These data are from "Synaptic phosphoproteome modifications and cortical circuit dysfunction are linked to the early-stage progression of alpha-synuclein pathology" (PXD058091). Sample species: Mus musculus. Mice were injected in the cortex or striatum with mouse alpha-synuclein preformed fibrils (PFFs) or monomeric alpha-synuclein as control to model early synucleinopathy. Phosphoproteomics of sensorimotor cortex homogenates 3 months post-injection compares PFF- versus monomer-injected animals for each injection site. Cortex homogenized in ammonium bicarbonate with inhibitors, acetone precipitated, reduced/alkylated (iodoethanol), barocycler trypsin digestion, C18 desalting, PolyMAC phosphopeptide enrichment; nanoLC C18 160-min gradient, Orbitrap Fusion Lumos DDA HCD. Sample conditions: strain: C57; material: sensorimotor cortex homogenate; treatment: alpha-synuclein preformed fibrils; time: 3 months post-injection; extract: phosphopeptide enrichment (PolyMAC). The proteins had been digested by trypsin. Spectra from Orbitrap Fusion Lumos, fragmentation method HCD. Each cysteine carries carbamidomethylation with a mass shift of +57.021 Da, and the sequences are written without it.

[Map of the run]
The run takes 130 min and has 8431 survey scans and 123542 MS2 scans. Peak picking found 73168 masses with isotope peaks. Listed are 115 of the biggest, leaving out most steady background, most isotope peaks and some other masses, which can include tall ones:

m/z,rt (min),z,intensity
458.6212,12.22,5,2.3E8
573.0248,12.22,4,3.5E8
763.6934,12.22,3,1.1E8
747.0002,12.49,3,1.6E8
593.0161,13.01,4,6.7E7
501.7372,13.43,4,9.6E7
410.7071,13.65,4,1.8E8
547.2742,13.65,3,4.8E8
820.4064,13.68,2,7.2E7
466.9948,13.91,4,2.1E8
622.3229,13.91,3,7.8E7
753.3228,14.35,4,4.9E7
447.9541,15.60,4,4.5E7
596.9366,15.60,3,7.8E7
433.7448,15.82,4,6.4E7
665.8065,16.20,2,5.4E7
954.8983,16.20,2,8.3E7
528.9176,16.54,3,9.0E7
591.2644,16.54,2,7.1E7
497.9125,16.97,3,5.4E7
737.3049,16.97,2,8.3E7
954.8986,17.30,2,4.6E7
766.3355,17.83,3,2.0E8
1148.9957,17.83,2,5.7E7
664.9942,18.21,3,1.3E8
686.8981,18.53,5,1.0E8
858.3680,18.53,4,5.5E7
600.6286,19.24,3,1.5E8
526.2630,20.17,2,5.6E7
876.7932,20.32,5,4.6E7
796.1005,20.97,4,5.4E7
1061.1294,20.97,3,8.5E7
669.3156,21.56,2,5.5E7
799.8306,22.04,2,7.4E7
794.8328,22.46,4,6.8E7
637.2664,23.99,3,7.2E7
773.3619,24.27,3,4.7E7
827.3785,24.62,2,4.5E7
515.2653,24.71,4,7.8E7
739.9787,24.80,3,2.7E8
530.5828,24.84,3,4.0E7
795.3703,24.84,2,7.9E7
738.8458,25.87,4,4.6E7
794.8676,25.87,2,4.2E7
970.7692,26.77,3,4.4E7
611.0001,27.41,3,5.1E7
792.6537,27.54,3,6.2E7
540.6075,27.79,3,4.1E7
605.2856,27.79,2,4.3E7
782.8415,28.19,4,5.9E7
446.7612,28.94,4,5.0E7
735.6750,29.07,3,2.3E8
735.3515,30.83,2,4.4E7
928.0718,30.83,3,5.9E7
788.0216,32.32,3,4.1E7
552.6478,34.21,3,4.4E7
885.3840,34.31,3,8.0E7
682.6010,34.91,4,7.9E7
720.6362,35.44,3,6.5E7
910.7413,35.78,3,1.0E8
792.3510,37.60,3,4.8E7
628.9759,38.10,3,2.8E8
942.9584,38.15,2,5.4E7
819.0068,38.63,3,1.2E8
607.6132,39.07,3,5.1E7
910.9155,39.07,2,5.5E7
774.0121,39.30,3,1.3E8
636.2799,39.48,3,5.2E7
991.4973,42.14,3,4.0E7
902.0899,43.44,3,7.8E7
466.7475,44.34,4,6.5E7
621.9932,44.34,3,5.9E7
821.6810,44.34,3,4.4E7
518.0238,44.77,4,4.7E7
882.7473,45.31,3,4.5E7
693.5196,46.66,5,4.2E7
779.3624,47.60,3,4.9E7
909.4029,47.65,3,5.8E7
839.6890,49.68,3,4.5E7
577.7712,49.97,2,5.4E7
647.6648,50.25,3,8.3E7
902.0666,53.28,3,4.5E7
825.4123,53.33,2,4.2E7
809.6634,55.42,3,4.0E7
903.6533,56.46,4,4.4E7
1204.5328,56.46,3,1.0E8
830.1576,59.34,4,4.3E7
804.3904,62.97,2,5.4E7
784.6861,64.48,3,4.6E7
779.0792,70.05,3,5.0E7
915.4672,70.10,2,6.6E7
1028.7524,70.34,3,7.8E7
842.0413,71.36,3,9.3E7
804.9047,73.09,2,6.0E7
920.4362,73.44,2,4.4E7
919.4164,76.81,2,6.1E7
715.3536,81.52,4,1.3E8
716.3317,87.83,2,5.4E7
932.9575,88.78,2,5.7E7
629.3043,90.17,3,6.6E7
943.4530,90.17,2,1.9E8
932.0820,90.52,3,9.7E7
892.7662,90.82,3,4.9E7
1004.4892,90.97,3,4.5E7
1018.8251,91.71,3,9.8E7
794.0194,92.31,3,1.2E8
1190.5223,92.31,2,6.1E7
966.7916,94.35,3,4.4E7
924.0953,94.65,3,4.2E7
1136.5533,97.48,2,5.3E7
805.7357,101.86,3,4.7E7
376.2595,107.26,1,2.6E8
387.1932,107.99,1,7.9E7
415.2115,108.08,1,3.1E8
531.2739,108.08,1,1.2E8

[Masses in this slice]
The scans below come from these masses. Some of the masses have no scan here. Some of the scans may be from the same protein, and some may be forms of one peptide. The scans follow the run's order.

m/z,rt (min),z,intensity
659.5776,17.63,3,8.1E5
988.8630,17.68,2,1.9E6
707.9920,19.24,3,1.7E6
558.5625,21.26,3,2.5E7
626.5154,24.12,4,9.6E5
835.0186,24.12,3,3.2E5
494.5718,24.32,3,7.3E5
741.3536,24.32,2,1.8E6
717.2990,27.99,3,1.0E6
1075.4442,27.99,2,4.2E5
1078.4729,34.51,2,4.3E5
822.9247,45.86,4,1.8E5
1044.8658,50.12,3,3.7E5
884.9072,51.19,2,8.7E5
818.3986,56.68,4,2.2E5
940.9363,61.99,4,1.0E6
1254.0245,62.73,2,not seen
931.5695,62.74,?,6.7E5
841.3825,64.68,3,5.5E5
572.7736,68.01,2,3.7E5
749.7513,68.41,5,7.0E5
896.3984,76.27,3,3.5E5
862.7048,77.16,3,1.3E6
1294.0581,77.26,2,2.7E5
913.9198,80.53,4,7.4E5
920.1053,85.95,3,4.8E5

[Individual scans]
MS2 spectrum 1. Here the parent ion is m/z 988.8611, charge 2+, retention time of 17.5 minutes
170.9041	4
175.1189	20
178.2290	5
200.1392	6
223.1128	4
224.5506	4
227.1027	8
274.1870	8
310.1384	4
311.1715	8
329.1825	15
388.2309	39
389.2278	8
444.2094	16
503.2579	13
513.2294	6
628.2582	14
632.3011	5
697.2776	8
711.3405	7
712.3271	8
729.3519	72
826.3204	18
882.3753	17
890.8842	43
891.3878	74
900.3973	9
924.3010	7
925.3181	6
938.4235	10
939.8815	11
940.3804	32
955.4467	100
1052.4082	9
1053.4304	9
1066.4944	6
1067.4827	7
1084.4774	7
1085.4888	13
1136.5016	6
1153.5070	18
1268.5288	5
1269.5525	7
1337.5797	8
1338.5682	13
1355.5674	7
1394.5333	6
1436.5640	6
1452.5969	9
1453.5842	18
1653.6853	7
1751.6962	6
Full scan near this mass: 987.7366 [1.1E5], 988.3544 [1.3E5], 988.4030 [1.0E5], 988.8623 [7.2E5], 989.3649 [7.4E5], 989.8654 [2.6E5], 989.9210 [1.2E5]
Fragment annotation: 175.1189 is y1; 274.1870 is y2; 388.2309 is y3; 503.2579 is y4; 632.3011 is y5; 729.3519 is y6; 955.4467 is y8; 200.1392 is b2; 329.1825 is b3; 444.2094 is b4; 711.3405 is y6-H2O; 712.3271 is y6-NH3; 938.4235 is y8-NH3; 1153.5070 is y10-H3PO4; 1268.5288 is y11-H3PO4; 311.1715 is b3-H2O; 513.2294 is b5-H3PO4; 628.2582 is b6-H3PO4; 924.3010 is b8-H3PO4; 939.8815 is p-H3PO4 2+; 227.1027 is EP internal
Best match: KAEDS(+79.97)DS(+79.97)EPEPEDNVR
ID confidence: 0.99
Source protein: 5'-3' exoribonuclease 2 (Xrn2, Q9DBR1)

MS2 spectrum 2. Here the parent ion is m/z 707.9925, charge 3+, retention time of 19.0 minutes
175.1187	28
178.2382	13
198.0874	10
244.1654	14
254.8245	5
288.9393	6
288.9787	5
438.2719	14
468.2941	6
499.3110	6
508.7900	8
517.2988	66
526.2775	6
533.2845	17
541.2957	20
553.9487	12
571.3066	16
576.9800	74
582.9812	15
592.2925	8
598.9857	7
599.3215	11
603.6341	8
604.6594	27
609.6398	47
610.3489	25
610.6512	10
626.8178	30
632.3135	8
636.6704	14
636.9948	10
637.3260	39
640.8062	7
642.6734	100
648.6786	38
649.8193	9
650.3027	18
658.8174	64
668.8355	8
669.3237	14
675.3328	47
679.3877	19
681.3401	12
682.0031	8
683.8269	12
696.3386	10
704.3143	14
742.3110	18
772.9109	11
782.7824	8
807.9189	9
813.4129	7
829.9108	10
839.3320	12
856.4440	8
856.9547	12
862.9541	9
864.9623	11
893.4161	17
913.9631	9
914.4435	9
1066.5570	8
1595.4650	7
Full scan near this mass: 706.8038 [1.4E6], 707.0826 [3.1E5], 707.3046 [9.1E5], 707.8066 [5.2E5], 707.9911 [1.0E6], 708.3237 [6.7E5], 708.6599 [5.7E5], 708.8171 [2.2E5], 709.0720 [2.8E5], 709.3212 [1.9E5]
Fragment annotation: 175.1187 is y1; 468.2941 is y4; 679.3877 is y6; 517.2988 is y9 2+; 829.9108 is y15 2+; 913.9631 is y17 2+; 609.6398 is y17 3+; 508.7900 is y9-NH3 2+; 592.2925 is y10-NH3 2+; 864.9623 is y17-H3PO4 2+; 198.0874 is b3-H3PO4; 675.3328 is p-H3PO4 3+
Best match: GGT(+79.97)PAGSTRGS(+79.97)PTRPNPPVR
ID confidence: 0.75
Next best: GGT(+79.97)PAGS(+79.97)TRGSPTRPNPPVR (0.10); GGT(+79.97)PAGST(+79.97)RGSPTRPNPPVR (0.05)
Too few site-determining ions to place the modification firmly.
Source protein: Dihydropyrimidinase-related protein 3 (Dpysl3, Q62188)

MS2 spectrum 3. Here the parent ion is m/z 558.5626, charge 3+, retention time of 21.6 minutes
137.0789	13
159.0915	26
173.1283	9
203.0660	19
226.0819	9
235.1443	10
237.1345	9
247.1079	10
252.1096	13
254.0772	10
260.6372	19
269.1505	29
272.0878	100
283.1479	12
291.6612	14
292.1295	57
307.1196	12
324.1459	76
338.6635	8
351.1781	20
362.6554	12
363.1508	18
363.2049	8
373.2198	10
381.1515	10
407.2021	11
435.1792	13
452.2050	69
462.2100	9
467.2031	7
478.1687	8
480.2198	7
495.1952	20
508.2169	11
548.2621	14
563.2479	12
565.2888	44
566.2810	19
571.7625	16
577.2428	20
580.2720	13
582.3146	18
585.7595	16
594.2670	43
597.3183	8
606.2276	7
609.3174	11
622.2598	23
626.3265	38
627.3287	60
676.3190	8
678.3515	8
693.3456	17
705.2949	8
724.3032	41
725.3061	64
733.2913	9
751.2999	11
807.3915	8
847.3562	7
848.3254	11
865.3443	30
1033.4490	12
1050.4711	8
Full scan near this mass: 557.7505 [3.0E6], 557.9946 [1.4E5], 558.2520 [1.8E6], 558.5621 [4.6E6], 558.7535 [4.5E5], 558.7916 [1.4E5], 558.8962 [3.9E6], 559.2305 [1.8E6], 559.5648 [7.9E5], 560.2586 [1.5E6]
Fragment annotation: 324.1459 is b2; 452.2050 is b3; 565.2888 is b4; 283.1479 is b4 2+; 693.3456 is b5; 807.3915 is b6; 1050.4711 is b8; 594.2670 is b9 2+; 203.0660 is y2-H3PO4; 435.1792 is b3-NH3; 548.2621 is b4-NH3; 676.3190 is b5-NH3; 338.6635 is b5-NH3 2+; 1033.4490 is b8-NH3; 585.7595 is b9-NH3 2+; 351.1781 is NHV internal; 381.1515 is ENH internal; 480.2198 is ENHV internal; 495.1952 is NENH internal; 159.0915 is immonium W
Best match: WHQLQNENHVSS(+79.97)D
ID confidence: 0.70
Next best: WHQLQNENHVS(+79.97)SD (0.25)
Too few site-determining ions to place the modification firmly.
Source protein: Rabphilin-3A (Rph3a, P47708)

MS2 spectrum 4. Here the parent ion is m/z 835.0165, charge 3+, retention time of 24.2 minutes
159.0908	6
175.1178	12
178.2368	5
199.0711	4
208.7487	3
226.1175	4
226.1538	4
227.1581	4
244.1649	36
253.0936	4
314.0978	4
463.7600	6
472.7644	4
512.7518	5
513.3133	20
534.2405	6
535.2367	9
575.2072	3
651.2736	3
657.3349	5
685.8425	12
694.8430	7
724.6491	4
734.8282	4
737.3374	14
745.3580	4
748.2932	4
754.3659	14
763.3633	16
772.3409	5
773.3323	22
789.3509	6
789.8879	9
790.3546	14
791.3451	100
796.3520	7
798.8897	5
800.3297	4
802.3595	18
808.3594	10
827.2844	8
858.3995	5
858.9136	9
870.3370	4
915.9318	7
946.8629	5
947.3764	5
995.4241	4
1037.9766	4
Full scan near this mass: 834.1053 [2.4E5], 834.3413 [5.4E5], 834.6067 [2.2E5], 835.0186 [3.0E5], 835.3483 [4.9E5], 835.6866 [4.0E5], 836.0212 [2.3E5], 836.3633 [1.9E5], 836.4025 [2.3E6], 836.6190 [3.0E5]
Fragment annotation: 175.1178 is y1; 513.3133 is y5; 512.7518 is y9 2+; 734.8282 is y15 2+; 724.6491 is y21 3+; 575.2072 is b5; 827.2844 is b7; 463.7600 is y9-H3PO4 2+; 657.3349 is y14-H3PO4 2+; 685.8425 is y15-H3PO4 2+; 754.3659 is y16-H3PO4 2+; 789.8879 is y17-H3PO4 2+; 915.9318 is y19-H3PO4 2+; 314.0978 is b3-H2O; 946.8629 is b19-H3PO4 2+; 802.3595 is p-H3PO4 3+; 226.1175 is PAG internal; 159.0908 is immonium W
Best match: DSEGWDHAHGGGTGDTSRS(+79.97)PAGLR
ID confidence: 0.65
Next best: DSEGWDHAHGGGTGDTS(+79.97)RSPAGLR (0.15); DSEGWDHAHGGGTGDT(+79.97)SRSPAGLR (0.05)
Too few site-determining ions to place the modification firmly.
Source protein: Rabphilin-3A (Rph3a, P47708)

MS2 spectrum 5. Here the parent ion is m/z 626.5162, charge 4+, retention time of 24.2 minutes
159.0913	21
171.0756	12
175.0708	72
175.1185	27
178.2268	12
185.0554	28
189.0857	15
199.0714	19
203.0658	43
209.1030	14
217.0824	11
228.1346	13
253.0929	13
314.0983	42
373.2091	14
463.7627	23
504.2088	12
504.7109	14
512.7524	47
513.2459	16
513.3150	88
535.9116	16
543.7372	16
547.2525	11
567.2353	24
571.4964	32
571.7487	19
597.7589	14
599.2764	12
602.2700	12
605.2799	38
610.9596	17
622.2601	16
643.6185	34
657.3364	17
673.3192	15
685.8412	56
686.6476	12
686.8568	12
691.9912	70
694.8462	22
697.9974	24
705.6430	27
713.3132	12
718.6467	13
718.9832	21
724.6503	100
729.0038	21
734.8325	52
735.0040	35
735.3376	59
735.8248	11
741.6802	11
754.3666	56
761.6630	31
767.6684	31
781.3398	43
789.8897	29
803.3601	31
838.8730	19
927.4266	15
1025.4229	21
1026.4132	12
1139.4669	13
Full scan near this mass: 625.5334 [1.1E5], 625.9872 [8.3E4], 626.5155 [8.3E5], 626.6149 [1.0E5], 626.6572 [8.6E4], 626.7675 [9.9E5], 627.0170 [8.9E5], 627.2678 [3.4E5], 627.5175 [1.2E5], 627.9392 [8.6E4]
Fragment annotation: 175.1185 is y1; 513.3150 is y5; 512.7524 is y9 2+; 734.8325 is y15 2+; 803.3601 is y16 2+; 535.9116 is y16 3+; 838.8730 is y17 2+; 605.2799 is y18 3+; 643.6185 is y19 3+; 705.6430 is y20 3+; 724.6503 is y21 3+; 543.7372 is y21 4+; 767.6684 is y22 3+; 597.7589 is y23 4+; 203.0658 is b2; 463.7627 is y9-H3PO4 2+; 657.3364 is y14-H3PO4 2+; 685.8412 is y15-H3PO4 2+; 754.3666 is y16-H3PO4 2+; 789.8897 is y17-H3PO4 2+; 185.0554 is b2-H2O; 314.0983 is b3-H2O; 175.0708 is a2; 622.2601 is p-NH3 4+; 171.0756 is TS-H2O internal; 189.0857 is TS internal; 199.0714 is SE-H2O internal; 209.1030 is HA internal; 217.0824 is SE internal; 253.0929 is DH internal; 159.0913 is immonium W; 735.3376 is y15 2+ isotope
Best match: DSEGWDHAHGGGTGDTSRS(+79.97)PAGLR
ID confidence: 0.75
Next best: DSEGWDHAHGGGTGDTS(+79.97)RSPAGLR (0.15); DSEGWDHAHGGGTGDT(+79.97)SRSPAGLR (0.05)
Too few site-determining ions to place the modification firmly.
Source protein: Rabphilin-3A (Rph3a, P47708)

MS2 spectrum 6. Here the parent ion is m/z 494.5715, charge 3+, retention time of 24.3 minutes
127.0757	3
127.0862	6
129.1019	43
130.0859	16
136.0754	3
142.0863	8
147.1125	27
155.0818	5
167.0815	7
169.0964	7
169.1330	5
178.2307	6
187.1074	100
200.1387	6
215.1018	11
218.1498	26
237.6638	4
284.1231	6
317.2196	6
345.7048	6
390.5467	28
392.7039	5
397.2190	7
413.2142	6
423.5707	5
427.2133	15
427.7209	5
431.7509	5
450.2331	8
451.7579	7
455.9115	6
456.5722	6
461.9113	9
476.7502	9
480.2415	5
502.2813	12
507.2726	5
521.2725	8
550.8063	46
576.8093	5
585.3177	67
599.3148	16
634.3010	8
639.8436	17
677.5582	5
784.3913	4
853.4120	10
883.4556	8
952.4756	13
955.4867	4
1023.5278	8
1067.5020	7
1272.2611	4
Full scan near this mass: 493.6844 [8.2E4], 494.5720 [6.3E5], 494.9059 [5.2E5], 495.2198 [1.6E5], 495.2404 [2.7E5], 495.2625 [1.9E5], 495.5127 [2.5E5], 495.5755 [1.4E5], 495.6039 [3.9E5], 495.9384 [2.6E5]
Fragment annotation: 147.1125 is y1; 218.1498 is y2; 317.2196 is y3; 451.7579 is y8 2+; 502.2813 is y9 2+; 550.8063 is y10 2+; 634.3010 is y11 2+; 215.1018 is b2; 129.1019 is y1-H2O; 130.0859 is y1-NH3; 200.1387 is y2-H2O; 585.3177 is y11-H3PO4 2+; 284.1231 is b3-H3PO4; 1067.5020 is b10-H3PO4; 187.1074 is a2; 461.9113 is p-H3PO4 3+
Best match: DVS(+79.97)PTSRDNLVAK
ID confidence: 0.99
Source protein: Cortactin-binding protein 2 (Cttnbp2, B9EJA2)

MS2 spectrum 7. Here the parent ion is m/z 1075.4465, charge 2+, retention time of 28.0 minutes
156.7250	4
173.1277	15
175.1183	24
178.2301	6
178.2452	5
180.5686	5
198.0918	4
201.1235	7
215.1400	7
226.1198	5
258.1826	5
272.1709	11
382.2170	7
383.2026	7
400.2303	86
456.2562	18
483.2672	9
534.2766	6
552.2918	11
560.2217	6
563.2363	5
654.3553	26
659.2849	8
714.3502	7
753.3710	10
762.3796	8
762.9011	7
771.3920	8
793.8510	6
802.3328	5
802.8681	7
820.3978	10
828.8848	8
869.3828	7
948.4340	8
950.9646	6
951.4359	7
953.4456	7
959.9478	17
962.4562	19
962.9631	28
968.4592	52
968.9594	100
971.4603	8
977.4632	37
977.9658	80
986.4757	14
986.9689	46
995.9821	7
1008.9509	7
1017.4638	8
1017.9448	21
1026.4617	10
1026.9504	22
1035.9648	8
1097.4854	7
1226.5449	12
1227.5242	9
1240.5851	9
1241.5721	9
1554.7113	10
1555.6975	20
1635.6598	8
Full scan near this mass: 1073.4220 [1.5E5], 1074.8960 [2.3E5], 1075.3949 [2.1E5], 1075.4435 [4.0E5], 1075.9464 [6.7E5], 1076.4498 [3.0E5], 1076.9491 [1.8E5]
Fragment annotation: 175.1183 is y1; 400.2303 is y3; 201.1235 is b2; 560.2217 is b5; 659.2849 is b6; 382.2170 is y3-H2O; 383.2026 is y3-NH3; 483.2672 is y4-H3PO4; 563.2363 is y4-H2O; 714.3502 is y7-H3PO4; 869.3828 is b8-H2O; 1240.5851 is b11-H3PO4; 173.1277 is a2; 1026.4617 is p-H3PO4 2+
Best match: SIDDEVVEQRS(+79.97)GSST(+79.97)PQR
ID confidence: 0.65
Next best: SIDDEVVEQRSGS(+79.97)ST(+79.97)PQR (0.10); SIDDEVVEQRSGSS(+79.97)T(+79.97)PQR (0.10)
Too few site-determining ions to place the modification firmly.
Source protein: 5'-AMP-activated protein kinase catalytic subunit alpha-2 (Prkaa2, Q8BRK8), if the peptide is right

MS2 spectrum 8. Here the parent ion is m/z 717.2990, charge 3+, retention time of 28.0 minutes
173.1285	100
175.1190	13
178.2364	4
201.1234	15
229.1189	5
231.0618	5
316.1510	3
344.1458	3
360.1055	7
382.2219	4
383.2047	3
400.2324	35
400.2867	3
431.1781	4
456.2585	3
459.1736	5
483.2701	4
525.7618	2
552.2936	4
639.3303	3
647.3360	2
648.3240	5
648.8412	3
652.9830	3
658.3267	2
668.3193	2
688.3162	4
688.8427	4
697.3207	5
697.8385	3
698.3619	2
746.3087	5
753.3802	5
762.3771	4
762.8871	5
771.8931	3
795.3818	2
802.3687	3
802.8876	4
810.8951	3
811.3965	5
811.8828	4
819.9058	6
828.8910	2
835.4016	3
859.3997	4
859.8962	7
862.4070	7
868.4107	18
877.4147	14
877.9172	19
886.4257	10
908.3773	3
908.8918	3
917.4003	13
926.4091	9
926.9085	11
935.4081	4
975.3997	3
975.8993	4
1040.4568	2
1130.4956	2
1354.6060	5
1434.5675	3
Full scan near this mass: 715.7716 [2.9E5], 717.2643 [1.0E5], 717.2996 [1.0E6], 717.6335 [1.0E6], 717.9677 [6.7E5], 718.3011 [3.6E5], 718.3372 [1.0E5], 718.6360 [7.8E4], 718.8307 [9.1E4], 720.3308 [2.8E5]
Fragment annotation: 175.1190 is y1; 400.2324 is y3; 746.3087 is y12 2+; 975.3997 is y16 2+; 201.1234 is b2; 316.1510 is b3; 431.1781 is b4; 382.2219 is y3-H2O; 383.2047 is y3-NH3; 483.2701 is y4-H3PO4; 697.3207 is y12-H3PO4 2+; 926.4091 is y16-H3PO4 2+; 173.1285 is a2; 229.1189 is ID internal; 231.0618 is DD internal; 344.1458 is IDD internal; 360.1055 is DDE internal; 459.1736 is DDEV internal; 926.9085 is y16-H3PO4 2+ isotope; 975.8993 is y16 2+ isotope
Best match: SIDDEVVEQRSGS(+79.97)ST(+79.97)PQR
ID confidence: 0.30
Next best: SIDDEVVEQRS(+79.97)GSST(+79.97)PQR (0.25); SIDDEVVEQRSGSS(+79.97)T(+79.97)PQR (0.25)
Too few site-determining ions to place the modification firmly.
Source protein: 5'-AMP-activated protein kinase catalytic subunit alpha-2 (Prkaa2, Q8BRK8)

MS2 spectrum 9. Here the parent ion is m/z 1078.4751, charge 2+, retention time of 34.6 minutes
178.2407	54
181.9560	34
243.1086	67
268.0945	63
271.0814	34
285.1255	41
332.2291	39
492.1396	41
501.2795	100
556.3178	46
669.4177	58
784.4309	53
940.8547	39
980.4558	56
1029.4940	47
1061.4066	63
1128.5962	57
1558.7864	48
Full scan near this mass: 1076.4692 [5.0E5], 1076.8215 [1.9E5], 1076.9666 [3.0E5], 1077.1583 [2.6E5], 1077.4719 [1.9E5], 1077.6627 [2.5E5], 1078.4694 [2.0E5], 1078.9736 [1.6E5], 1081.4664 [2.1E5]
Fragment annotation: 332.2291 is y3; 556.3178 is y5; 784.4309 is y7; 1029.4940 is p-H3PO4 2+
Best match: S(+79.97)QSESSDEVTELDLSHGKK
ID confidence: 0.50
Source protein: C2 domain-containing protein 5 (C2cd5, Q7TPS5), if the peptide is right

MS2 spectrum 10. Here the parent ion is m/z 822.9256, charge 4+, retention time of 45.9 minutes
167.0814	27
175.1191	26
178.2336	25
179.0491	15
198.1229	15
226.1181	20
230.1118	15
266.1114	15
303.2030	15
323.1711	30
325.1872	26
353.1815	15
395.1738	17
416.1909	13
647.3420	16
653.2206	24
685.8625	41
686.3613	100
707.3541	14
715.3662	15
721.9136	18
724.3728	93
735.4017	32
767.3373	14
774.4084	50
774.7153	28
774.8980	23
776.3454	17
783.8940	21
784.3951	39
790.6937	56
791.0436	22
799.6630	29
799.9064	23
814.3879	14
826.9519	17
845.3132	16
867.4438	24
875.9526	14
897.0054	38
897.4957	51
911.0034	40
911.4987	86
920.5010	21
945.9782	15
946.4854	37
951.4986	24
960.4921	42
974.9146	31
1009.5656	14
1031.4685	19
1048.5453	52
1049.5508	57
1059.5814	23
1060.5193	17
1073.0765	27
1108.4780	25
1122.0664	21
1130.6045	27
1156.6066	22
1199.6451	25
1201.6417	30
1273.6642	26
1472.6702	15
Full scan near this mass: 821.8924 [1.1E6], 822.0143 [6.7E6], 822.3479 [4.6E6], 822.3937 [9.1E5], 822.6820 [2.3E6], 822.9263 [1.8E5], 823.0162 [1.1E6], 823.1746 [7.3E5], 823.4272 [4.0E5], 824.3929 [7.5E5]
Fragment annotation: 175.1191 is y1; 724.3728 is y8; 951.4986 is y10; 1048.5453 is y11; 1273.6642 is y13; 685.8625 is y14 2+; 783.8940 is b15 2+; 707.3541 is y8-NH3; 395.1738 is b7-H2O 2+; 1201.6417 is b12-H3PO4; 774.8980 is b15-H2O 2+; 826.9519 is b17-H3PO4 2+; 911.0034 is b19-H3PO4 2+; 323.1711 is PPQ internal; 325.1872 is QPV internal; 353.1815 is PSPA internal; 784.3951 is b15 2+ isotope; 911.4987 is b19-H3PO4 2+ isotope; 1049.5508 is y11 isotope
Best match: RANS(+79.97)VQAARPAPAPVPSPAPPQPVQPGPPGGSR
ID confidence: 0.85
Source protein: Rabphilin-3A (Rph3a, P47708)

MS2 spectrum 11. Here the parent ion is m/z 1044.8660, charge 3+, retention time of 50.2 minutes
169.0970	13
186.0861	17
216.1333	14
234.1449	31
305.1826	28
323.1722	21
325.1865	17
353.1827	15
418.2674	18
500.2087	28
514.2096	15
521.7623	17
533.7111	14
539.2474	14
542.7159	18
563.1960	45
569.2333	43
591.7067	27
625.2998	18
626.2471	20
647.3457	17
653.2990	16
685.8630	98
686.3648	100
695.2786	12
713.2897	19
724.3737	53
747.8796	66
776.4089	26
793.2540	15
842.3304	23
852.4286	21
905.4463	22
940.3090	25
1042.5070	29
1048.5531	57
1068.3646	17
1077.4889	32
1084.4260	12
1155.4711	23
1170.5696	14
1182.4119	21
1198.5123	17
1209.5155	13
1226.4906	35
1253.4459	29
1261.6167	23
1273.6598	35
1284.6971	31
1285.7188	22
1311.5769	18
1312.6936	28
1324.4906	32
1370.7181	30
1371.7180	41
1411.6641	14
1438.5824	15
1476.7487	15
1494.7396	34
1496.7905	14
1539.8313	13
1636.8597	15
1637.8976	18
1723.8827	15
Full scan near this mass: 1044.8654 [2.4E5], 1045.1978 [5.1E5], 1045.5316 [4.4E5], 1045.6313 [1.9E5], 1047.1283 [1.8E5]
Compared with scan 10, this peptide measures about 156.10 Da lighter. Recurring here: that scan's y8, y11, y13 and y14 2+.
Fragment annotation: 724.3737 is y8; 852.4286 is y9; 1048.5531 is y11; 1273.6598 is y13; 1370.7181 is y14; 685.8630 is y14 2+; 186.0861 is b2; 1496.7905 is b16-H3PO4; 323.1722 is PPQ internal; 325.1865 is QPV internal; 353.1827 is PSPA internal; 686.3648 is y14 2+ isotope; 1371.7180 is y14 isotope
Best match: ANS(+79.97)VQAARPAPAPVPSPAPPQPVQPGPPGGSR
ID confidence: 0.70
Next best: ANSVQAARPAPAPVPS(+79.97)PAPPQPVQPGPPGGSR (0.15)
Too few site-determining ions to place the modification firmly.
Source protein: Rabphilin-3A (Rph3a, P47708)

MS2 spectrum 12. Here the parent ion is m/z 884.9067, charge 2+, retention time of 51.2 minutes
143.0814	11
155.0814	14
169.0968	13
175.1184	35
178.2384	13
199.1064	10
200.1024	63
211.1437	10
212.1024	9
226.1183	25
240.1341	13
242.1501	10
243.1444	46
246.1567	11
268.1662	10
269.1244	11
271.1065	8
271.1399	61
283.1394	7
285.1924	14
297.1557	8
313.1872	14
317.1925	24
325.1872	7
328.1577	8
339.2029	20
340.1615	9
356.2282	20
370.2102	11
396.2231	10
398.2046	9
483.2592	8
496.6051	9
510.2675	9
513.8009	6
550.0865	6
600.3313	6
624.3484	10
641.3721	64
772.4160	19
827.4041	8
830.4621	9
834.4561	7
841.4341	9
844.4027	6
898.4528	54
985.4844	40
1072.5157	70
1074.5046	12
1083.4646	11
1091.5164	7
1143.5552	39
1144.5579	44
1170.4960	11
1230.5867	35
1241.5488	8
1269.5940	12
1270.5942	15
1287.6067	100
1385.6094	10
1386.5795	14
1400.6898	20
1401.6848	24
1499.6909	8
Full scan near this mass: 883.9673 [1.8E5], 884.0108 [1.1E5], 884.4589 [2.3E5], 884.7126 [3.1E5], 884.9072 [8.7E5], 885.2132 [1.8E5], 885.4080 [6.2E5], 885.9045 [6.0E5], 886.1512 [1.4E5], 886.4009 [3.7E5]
Fragment annotation: 175.1184 is y1; 246.1567 is y2; 317.1925 is y3; 641.3721 is y6; 772.4160 is y7; 1083.4646 is y10; 1170.4960 is y11; 143.0814 is b2; 200.1024 is b3; 271.1399 is b4; 624.3484 is y6-NH3; 841.4341 is y8-H3PO4; 898.4528 is y9-H3PO4; 985.4844 is y10-H3PO4; 1072.5157 is y11-H3PO4; 1143.5552 is y12-H3PO4; 1230.5867 is y13-H3PO4; 1287.6067 is y14-H3PO4; 1400.6898 is y15-H3PO4; 510.2675 is b7-H2O; 243.1444 is a4; 212.1024 is PN internal; 242.1501 is GAL internal; 313.1872 is AGAL internal; 325.1872 is PNL internal; 370.2102 is NLAA internal; 396.2231 is PNLA internal; 1144.5579 is y12-H3PO4 isotope; 1401.6848 is y15-H3PO4 isotope
Best match: AAGALGSASSGS(+79.97)MPNLAAR
ID confidence: 0.98
Source protein: FERM domain-containing protein 4A (Frmd4a, Q8BIE6)

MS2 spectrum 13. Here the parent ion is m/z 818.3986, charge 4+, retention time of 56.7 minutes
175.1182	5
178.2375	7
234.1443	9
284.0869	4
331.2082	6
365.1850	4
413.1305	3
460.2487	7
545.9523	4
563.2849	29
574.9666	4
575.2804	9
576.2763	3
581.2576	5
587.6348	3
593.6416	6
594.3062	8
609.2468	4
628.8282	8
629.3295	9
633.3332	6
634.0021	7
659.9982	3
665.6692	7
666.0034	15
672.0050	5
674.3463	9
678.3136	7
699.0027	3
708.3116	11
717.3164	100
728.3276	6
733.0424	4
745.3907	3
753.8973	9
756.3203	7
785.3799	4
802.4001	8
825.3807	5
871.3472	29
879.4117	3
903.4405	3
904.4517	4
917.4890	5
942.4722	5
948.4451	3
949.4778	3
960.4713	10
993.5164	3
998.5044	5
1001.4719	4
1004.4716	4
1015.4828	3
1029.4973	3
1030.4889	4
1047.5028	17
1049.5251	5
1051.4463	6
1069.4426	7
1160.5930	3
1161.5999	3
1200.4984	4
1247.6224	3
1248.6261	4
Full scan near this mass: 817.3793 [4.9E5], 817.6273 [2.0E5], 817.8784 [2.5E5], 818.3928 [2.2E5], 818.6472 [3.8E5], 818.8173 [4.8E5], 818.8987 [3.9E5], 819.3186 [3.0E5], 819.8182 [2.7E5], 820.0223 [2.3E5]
Fragment annotation: 175.1182 is y1; 331.2082 is y3; 460.2487 is y4; 575.2804 is y5; 674.3463 is y6; 802.4001 is y7; 903.4405 is y8; 960.4713 is y9; 1047.5028 is y10; 1160.5930 is y11; 1247.6224 is y12; 904.4517 is b9; 785.3799 is y7-NH3; 942.4722 is y9-H2O; 1029.4973 is y10-H2O; 1030.4889 is y10-NH3; 628.8282 is b12-NH3 2+; 753.8973 is b14-NH3 2+; 629.3295 is b12-NH3 2+ isotope; 1161.5999 is y11 isotope; 1248.6261 is y12 isotope
Best match: GSPTRPNPPVRNLHQS(+79.97)GFSLSGTQVDEGVR isolated at M+1
ID confidence: 0.20
Next best: GS(+79.97)PTRPNPPVRNLHQSGFSLSGTQVDEGVR isolated at M+1 (0.20); GSPTRPNPPVRN(+0.98)LHQS(+79.97)GFSLSGTQVDEGVR (0.20); GSPTRPN(+0.98)PPVRNLHQS(+79.97)GFSLSGTQVDEGVR (0.10)
Source protein: Dihydropyrimidinase-related protein 3 (Dpysl3, Q62188), if the peptide is right

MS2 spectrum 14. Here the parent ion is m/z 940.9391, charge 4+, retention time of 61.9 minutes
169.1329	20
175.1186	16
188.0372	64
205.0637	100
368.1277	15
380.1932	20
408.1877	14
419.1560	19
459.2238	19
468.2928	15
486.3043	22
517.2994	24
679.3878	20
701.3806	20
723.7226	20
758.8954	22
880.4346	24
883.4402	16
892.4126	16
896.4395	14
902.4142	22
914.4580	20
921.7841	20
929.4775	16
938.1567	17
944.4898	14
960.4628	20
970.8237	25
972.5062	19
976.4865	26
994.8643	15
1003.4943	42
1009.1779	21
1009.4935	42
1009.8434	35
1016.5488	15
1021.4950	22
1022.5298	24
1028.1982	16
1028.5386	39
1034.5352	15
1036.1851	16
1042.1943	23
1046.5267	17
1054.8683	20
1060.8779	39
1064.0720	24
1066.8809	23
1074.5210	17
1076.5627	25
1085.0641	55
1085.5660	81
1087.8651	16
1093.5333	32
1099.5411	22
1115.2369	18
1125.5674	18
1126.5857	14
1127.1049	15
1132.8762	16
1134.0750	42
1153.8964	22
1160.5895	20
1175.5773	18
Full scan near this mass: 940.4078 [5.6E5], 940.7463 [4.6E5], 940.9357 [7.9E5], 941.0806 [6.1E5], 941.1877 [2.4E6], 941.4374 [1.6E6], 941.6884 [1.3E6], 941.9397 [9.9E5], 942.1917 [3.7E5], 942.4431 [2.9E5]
Fragment annotation: 175.1186 is y1; 468.2928 is y4; 679.3878 is y6; 517.2994 is y9 2+; 1021.4950 is y20 2+; 1134.0750 is y22 2+; 921.7841 is y26 3+; 1074.5210 is y30 3+; 1093.5333 is y31 3+; 205.0637 is b2; 368.1277 is b3; 972.5062 is y20-H3PO4 2+; 1125.5674 is y22-NH3 2+; 419.1560 is b4-CH4SO; 459.2238 is PVFD internal
Best match: GM(+15.99)YDGPVFDLTTT(+79.97)PKGGTPAGSTRGS(+79.97)PTRPNPPVR
ID confidence: 0.25
Next best: GM(+15.99)YDGPVFDLTTT(+79.97)PKGGT(+79.97)PAGSTRGSPTRPNPPVR (0.20); GM(+15.99)YDGPVFDLT(+79.97)TTPKGGTPAGSTRGS(+79.97)PTRPNPPVR (0.10); GM(+15.99)YDGPVFDLTTT(+79.97)PKGGTPAGS(+79.97)TRGSPTRPNPPVR (0.10)
Too few site-determining ions to place the modification firmly.
Source protein: Dihydropyrimidinase-related protein 3 (Dpysl3, Q62188), if the peptide is right

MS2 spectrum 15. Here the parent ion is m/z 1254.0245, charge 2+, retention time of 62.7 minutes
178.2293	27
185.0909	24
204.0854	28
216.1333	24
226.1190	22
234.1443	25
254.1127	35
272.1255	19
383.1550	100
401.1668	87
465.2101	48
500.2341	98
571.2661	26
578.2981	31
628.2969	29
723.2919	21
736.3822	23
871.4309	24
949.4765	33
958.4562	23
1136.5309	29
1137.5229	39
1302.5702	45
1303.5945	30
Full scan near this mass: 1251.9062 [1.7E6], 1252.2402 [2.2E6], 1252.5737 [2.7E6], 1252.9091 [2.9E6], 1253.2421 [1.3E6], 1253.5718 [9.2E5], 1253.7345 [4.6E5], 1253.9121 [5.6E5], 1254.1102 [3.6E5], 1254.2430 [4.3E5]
Fragment annotation: 234.1443 is y2; 465.2101 is y4; 578.2981 is y5; 1136.5309 is y11; 185.0909 is b2; 272.1255 is b3; 401.1668 is b4; 500.2341 is b5; 571.2661 is b6; 628.2969 is b7; 216.1333 is y2-H2O; 254.1127 is b3-H2O; 383.1550 is b4-H2O
Best match: (+42.01)-AASEVAGLGAGT(+79.97)PS(+79.97)PSESSALCASK
ID confidence: 0.55
Next best: (+42.01)-AASEVAGLGAGTPS(+79.97)PSES(+79.97)SALCASK (0.05); (+42.01)-AASEVAGLGAGT(+79.97)PSPSES(+79.97)SALCASK (0.05)
Too few site-determining ions to place the modification firmly.
Source protein: RING finger protein 214 (Rnf214, Q8BFU3), if the peptide is right

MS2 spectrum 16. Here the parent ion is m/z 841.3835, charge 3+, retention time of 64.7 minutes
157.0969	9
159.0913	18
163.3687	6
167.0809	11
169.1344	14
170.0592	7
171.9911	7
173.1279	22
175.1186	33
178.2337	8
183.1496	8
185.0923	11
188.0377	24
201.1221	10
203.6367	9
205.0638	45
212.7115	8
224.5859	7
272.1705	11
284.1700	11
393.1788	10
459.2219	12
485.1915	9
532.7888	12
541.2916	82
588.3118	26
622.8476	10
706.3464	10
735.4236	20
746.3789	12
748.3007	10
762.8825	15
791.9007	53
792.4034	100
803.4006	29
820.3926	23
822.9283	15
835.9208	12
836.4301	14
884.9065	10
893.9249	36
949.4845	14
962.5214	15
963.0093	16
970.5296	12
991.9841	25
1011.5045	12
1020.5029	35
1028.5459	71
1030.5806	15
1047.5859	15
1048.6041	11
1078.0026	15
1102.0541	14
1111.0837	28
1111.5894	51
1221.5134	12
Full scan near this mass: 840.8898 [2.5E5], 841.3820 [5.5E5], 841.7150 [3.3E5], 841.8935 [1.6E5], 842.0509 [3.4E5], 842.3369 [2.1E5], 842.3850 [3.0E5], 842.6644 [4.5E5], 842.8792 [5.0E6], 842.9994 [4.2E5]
Fragment annotation: 175.1186 is y1; 588.3118 is y6; 746.3789 is y8; 803.4006 is y9; 1028.5459 is y11; 706.3464 is y14 2+; 762.8825 is y15 2+; 820.3926 is y16 2+; 893.9249 is y17 2+; 991.9841 is y19 2+; 1020.5029 is y20 2+; 1078.0026 is y21 2+; 205.0638 is b2; 1011.5045 is y11-NH3; 1111.5894 is y12-H3PO4; 884.9065 is y17-H2O 2+; 459.2219 is PVFD internal
Best match: GM(+15.99)YDGPVFDLTTT(+79.97)PKGGTPAGSTR
ID confidence: 0.85
Next best: GM(+15.99)YDGPVFDLT(+79.97)TTPKGGTPAGSTR (0.10); GM(+15.99)YDGPVFDLTT(+79.97)TPKGGTPAGSTR (0.05)
Too few site-determining ions to place the modification firmly.
Source protein: Dihydropyrimidinase-related protein 3 (Dpysl3, Q62188)

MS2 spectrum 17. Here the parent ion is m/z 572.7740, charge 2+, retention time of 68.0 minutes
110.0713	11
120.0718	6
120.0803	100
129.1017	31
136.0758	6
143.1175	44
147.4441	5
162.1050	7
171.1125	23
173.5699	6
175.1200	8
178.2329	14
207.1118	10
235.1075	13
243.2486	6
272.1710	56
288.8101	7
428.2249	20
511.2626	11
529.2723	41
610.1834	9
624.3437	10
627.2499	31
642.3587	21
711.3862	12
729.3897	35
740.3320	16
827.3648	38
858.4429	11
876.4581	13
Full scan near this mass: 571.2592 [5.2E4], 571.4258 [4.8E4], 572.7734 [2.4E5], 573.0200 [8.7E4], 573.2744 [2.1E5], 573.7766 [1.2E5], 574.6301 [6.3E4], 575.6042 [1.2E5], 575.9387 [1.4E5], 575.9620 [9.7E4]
Fragment annotation: 175.1200 is y1; 272.1710 is y2; 627.2499 is y5; 740.3320 is y6; 827.3648 is y7; 171.1125 is b2; 428.2249 is y4-H3PO4; 529.2723 is y5-H3PO4; 642.3587 is y6-H3PO4; 729.3897 is y7-H3PO4; 876.4581 is y8-H3PO4; 143.1175 is a2; 207.1118 is FS-CO internal; 235.1075 is FS internal; 120.0803 is immonium F
Best match: GLFSLTSS(+79.97)PR
ID confidence: 0.90
Next best: GLFSLTS(+79.97)SPR (0.05)
Too few site-determining ions to place the modification firmly.
Source protein: Cell adhesion molecule 1 (Cadm1, E0CY16)

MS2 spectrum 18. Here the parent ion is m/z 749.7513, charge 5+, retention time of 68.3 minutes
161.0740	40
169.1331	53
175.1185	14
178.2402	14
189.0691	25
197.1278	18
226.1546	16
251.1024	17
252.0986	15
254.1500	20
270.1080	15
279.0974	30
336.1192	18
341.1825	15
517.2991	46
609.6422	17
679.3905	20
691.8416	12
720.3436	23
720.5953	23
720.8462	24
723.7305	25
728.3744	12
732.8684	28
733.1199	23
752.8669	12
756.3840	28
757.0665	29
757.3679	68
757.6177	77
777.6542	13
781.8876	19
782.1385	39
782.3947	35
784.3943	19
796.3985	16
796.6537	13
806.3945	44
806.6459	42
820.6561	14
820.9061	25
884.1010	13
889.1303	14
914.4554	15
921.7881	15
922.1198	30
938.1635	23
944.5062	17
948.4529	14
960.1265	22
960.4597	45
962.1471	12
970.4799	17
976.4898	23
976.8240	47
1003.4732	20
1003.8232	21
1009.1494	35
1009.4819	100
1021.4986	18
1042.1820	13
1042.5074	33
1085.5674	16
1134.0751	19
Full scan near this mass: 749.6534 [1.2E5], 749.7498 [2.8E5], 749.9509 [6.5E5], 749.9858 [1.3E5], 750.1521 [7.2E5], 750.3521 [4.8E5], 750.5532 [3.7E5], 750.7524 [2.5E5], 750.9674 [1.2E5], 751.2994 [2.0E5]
Fragment annotation: 175.1185 is y1; 679.3905 is y6; 517.2991 is y9 2+; 609.6422 is y17 3+; 1021.4986 is y20 2+; 1085.5674 is y21 2+; 1134.0751 is y22 2+; 756.3840 is y22 3+; 884.1010 is y25 3+; 921.7881 is y26 3+; 960.1265 is y27 3+; 1009.1494 is y28 3+; 1042.1820 is y29 3+; 189.0691 is b2; 820.9061 is y15-H2O 2+; 161.0740 is a2; 254.1500 is GPV internal; 270.1080 is DGP internal; 336.1192 is YDG internal; 922.1198 is y26 3+ isotope; 960.4597 is y27 3+ isotope; 1009.4819 is y28 3+ isotope; 1042.5074 is y29 3+ isotope
Best match: GMYDGPVFDLTTT(+79.97)PKGGTPAGSTRGS(+79.97)PTRPNPPVR
ID confidence: 0.20
Next best: GMYDGPVFDLTTT(+79.97)PKGGT(+79.97)PAGSTRGSPTRPNPPVR (0.15); GMYDGPVFDLT(+79.97)TTPKGGTPAGSTRGS(+79.97)PTRPNPPVR (0.10); GMYDGPVFDLT(+79.97)TTPKGGT(+79.97)PAGSTRGSPTRPNPPVR (0.05)
Too few site-determining ions to place the modification firmly.
Source protein: Dihydropyrimidinase-related protein 3 (Dpysl3, Q62188), if the peptide is right

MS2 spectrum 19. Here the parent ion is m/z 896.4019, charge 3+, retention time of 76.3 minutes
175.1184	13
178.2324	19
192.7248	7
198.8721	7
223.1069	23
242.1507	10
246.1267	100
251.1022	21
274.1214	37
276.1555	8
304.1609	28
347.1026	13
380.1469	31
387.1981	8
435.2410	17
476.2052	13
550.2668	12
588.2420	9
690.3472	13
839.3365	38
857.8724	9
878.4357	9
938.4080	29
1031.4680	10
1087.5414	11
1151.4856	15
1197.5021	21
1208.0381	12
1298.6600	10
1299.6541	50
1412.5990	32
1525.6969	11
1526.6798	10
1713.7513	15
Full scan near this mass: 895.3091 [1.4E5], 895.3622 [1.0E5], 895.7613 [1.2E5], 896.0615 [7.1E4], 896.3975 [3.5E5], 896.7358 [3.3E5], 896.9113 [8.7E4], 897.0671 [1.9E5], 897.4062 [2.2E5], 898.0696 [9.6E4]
Fragment annotation: 435.2410 is y3; 550.2668 is y4; 839.3365 is y6; 938.4080 is y7; 1197.5021 is y9; 1412.5990 is y12; 1525.6969 is y13; 1713.7513 is y15; 274.1214 is b2; 1031.4680 is b9; 246.1267 is a2; 242.1507 is QL internal; 347.1026 is CGE internal
Best match: CILCGEQLGMLGSACVVCEDCKK
ID confidence: 0.90
Source protein: Rabphilin-3A (Rph3a, P47708)

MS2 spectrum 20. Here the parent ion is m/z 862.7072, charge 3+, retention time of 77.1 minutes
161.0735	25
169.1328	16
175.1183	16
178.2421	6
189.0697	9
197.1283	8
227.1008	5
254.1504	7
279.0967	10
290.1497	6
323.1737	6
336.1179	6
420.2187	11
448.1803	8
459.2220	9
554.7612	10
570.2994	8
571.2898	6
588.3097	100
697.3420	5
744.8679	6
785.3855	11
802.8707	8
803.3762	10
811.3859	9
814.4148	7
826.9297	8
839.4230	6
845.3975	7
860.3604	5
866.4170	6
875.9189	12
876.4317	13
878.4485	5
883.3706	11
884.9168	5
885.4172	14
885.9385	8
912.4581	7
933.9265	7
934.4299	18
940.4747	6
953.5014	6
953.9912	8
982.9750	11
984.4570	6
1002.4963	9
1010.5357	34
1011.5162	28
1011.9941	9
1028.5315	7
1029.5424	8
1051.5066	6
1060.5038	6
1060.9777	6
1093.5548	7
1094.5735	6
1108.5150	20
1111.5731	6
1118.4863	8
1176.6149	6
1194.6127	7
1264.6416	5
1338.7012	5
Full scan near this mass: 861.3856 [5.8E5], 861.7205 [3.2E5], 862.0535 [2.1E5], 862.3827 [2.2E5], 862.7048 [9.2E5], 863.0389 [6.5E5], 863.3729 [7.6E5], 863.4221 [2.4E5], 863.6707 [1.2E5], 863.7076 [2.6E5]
Fragment annotation: 175.1183 is y1; 420.2187 is y4; 588.3097 is y6; 883.3706 is y9; 1108.5150 is y11; 554.7612 is y11 2+; 802.8707 is y15 2+; 860.3604 is y16 2+; 189.0697 is b2; 570.2994 is y6-H2O; 571.2898 is y6-NH3; 785.3855 is y9-H3PO4; 1010.5357 is y11-H3PO4; 1111.5731 is y12-H3PO4; 811.3859 is y16-H3PO4 2+; 884.9168 is y17-H3PO4 2+; 982.9750 is y19-H3PO4 2+; 803.3762 is b15-H3PO4 2+; 161.0735 is a2; 169.1328 is PV-CO internal; 197.1283 is PV internal; 254.1504 is GPV internal; 279.0967 is YD internal; 336.1179 is YDG internal; 459.2220 is PVFD internal
Best match: GMYDGPVFDLT(+79.97)TTPKGGT(+79.97)PAGSTR
ID confidence: 0.50
Next best: GMYDGPVFDLTTT(+79.97)PKGGT(+79.97)PAGSTR (0.25); GMYDGPVFDLTT(+79.97)TPKGGT(+79.97)PAGSTR (0.15)
Too few site-determining ions to place the modification firmly.
Source protein: Dihydropyrimidinase-related protein 3 (Dpysl3, Q62188)

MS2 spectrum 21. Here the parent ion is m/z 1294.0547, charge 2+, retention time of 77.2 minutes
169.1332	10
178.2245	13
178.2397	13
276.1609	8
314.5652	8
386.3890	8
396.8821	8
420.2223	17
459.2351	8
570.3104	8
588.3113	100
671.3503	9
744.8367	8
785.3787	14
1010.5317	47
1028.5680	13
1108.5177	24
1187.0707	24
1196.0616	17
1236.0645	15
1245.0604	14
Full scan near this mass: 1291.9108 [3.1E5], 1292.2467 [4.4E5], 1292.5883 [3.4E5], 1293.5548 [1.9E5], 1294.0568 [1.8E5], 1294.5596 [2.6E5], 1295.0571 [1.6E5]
Fragment annotation: 420.2223 is y4; 588.3113 is y6; 1108.5177 is y11; 570.3104 is y6-H2O; 671.3503 is y7-H3PO4; 785.3787 is y9-H3PO4; 1010.5317 is y11-H3PO4
Best match: GMYDGPVFDLTTT(+79.97)PKGGT(+79.97)PAGSTR isolated at M+1
ID confidence: 0.40
Next best: GMY(+79.97)DGPVFDLTTTPKGGT(+79.97)PAGSTR isolated at M+1 (0.10); GMYDGPVFDLT(+79.97)TTPKGGT(+79.97)PAGSTR isolated at M+1 (0.10)
Too few site-determining ions to place the modification firmly.
Source protein: Dihydropyrimidinase-related protein 3 (Dpysl3, Q62188), if the peptide is right

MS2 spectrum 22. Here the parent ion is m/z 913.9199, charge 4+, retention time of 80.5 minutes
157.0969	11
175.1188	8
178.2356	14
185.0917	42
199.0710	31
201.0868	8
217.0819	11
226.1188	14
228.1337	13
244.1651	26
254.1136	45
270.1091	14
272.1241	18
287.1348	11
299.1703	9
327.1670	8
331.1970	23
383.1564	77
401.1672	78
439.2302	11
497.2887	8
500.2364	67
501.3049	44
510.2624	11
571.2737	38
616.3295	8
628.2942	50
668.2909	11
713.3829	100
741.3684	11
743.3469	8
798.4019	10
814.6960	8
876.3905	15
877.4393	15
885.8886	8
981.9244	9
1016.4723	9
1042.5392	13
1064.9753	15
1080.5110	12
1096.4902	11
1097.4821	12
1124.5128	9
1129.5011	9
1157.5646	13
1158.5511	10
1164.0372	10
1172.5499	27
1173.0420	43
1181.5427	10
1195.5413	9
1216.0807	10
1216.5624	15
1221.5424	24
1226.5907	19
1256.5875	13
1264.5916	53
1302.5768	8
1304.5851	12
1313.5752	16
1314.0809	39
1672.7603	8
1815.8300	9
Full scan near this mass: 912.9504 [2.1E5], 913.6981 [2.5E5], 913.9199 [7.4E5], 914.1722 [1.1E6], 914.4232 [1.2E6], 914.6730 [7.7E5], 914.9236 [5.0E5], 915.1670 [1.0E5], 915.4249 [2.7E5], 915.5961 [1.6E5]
Fragment annotation: 244.1651 is y2; 331.1970 is y3; 501.3049 is y5; 616.3295 is y6; 713.3829 is y7; 1042.5392 is y10; 1157.5646 is y11; 885.8886 is y16 2+; 1064.9753 is y20 2+; 1129.5011 is y21 2+; 1221.5424 is y23 2+; 814.6960 is y23 3+; 1313.5752 is y25 2+; 185.0917 is b2; 272.1241 is b3; 401.1672 is b4; 500.2364 is b5; 571.2737 is b6; 628.2942 is b7; 741.3684 is b8; 798.4019 is b9; 1226.5907 is y12-H3PO4; 1080.5110 is y21-H3PO4 2+; 1172.5499 is y23-H3PO4 2+; 1216.0807 is y24-H3PO4 2+; 1264.5916 is y25-H3PO4 2+; 1304.5851 is y25-H2O 2+; 254.1136 is b3-H2O; 383.1564 is b4-H2O; 157.0969 is a2; 199.0710 is SE-H2O internal; 217.0819 is SE internal; 228.1337 is VAG internal; 270.1091 is PDG internal; 287.1348 is GAGT internal; 299.1703 is AGLG internal; 327.1670 is AGTP internal; 1173.0420 is y23-H3PO4 2+ isotope; 1314.0809 is y25 2+ isotope
Best match: (+42.01)-AASEVAGLGAGTPSPSESSALCASKS(+79.97)DESLPDGLSPK
ID confidence: 0.70
Next best: (+42.01)-AASEVAGLGAGTPSPSESSALCAS(+79.97)KSDESLPDGLSPK (0.15); (+42.01)-AASEVAGLGAGTPSPSESS(+79.97)ALCASKSDESLPDGLSPK (0.05); (+42.01)-AASEVAGLGAGTPSPSES(+79.97)SALCASKSDESLPDGLSPK (0.05)
Too few site-determining ions to place the modification firmly.
Source protein: RING finger protein 214 (Rnf214, Q8BFU3)

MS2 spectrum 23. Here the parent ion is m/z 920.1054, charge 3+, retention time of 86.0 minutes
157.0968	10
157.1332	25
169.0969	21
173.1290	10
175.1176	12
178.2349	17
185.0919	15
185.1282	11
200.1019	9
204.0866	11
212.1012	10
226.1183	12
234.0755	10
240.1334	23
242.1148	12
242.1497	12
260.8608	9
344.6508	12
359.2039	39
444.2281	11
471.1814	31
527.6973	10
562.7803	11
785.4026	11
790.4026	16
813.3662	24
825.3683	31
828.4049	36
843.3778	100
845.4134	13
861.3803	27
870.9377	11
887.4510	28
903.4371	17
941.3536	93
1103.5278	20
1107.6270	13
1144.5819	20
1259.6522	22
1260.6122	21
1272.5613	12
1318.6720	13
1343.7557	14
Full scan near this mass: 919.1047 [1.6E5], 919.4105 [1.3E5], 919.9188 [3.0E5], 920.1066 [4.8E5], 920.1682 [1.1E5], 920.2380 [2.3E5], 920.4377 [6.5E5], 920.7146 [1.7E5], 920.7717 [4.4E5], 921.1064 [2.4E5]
Fragment annotation: 175.1176 is y1; 359.2039 is y3; 941.3536 is y8; 471.1814 is y8 2+; 1272.5613 is y11; 185.1282 is b2; 242.1497 is b3; 903.4371 is b9; 1318.6720 is b13; 843.3778 is y8-H3PO4; 1103.5278 is y10-H3PO4; 157.1332 is a2; 887.4510 is p-H3PO4 3+; 157.0968 is SP-CO internal; 169.0969 is PA internal; 185.0919 is SP internal; 240.1334 is PAA internal
Best match: AIGTACTLDKLSSPAAFLPACSS(+79.97)PSR
ID confidence: 0.75
Next best: AIGTACTLDKLSSPAAFLPACS(+79.97)SPSR (0.15)
Too few site-determining ions to place the modification firmly.
Source protein: C2 domain-containing protein 5 (C2cd5, Q7TPS5)

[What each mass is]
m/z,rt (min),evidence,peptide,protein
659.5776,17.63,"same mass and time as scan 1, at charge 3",KAEDS(+79.97)DS(+79.97)EPEPEDNVR,Xrn2
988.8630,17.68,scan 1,KAEDS(+79.97)DS(+79.97)EPEPEDNVR,Xrn2
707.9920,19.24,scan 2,GGT(+79.97)PAGSTRGS(+79.97)PTRPNPPVR (site uncertain),Dpysl3
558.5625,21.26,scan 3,WHQLQNENHVSS(+79.97)D (site uncertain),Rph3a
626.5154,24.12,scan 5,DSEGWDHAHGGGTGDTSRS(+79.97)PAGLR (site uncertain),Rph3a
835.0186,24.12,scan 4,DSEGWDHAHGGGTGDTSRS(+79.97)PAGLR (site uncertain),Rph3a
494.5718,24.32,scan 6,DVS(+79.97)PTSRDNLVAK,Cttnbp2
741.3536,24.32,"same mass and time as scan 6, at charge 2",DVS(+79.97)PTSRDNLVAK,Cttnbp2
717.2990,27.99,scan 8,SIDDEVVEQRSGS(+79.97)ST(+79.97)PQR (site uncertain),Prkaa2
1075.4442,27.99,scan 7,SIDDEVVEQRS(+79.97)GSST(+79.97)PQR (uncertain),"Prkaa2, if the peptide is right"
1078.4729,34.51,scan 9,S(+79.97)QSESSDEVTELDLSHGKK (uncertain),"C2cd5, if the peptide is right"
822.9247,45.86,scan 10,RANS(+79.97)VQAARPAPAPVPSPAPPQPVQPGPPGGSR,Rph3a
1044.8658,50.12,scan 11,ANS(+79.97)VQAARPAPAPVPSPAPPQPVQPGPPGGSR (site uncertain),Rph3a
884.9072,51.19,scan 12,AAGALGSASSGS(+79.97)MPNLAAR,Frmd4a
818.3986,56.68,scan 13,GSPTRPNPPVRNLHQS(+79.97)GFSLSGTQVDEGVR isolated at M+1 (only a guess),"Dpysl3, if the peptide is right"
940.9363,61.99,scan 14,GM(+15.99)YDGPVFDLTTT(+79.97)PKGGTPAGSTRGS(+79.97)PTRPNPPVR (only a guess),"Dpysl3, if the peptide is right"
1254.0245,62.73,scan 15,(+42.01)-AASEVAGLGAGT(+79.97)PS(+79.97)PSESSALCASK (uncertain),"Rnf214, if the peptide is right"
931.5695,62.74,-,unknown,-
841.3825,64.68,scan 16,GM(+15.99)YDGPVFDLTTT(+79.97)PKGGTPAGSTR (site uncertain),Dpysl3
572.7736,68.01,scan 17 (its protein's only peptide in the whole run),GLFSLTSS(+79.97)PR (site uncertain),Cadm1 (rests on one peptide)
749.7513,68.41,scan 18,GMYDGPVFDLTTT(+79.97)PKGGTPAGSTRGS(+79.97)PTRPNPPVR (only a guess),"Dpysl3, if the peptide is right"
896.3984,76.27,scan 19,CILCGEQLGMLGSACVVCEDCKK,Rph3a
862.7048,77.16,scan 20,GMYDGPVFDLT(+79.97)TTPKGGT(+79.97)PAGSTR (site uncertain),Dpysl3
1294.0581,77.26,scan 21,GMYDGPVFDLTTT(+79.97)PKGGT(+79.97)PAGSTR isolated at M+1 (only a guess),"Dpysl3, if the peptide is right"
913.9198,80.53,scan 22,(+42.01)-AASEVAGLGAGTPSPSESSALCASKS(+79.97)DESLPDGLSPK (site uncertain),Rnf214
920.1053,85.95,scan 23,AIGTACTLDKLSSPAAFLPACSS(+79.97)PSR (site uncertain),C2cd5

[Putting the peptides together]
- Scans 2, 16 and 20: 2 peptides of Dihydropyrimidinase-related protein 3 (Dpysl3, Q62188). These scans cover residues 497-531 of its 570 residues. Scans 13, 14, 18 and 21 may belong here too.
- Scans 3, 4, 5, 10, 11 and 19: 5 peptides of Rabphilin-3A (Rph3a, P47708). These scans cover residues 94-116, 244-300 and 669-681 of its 681 residues.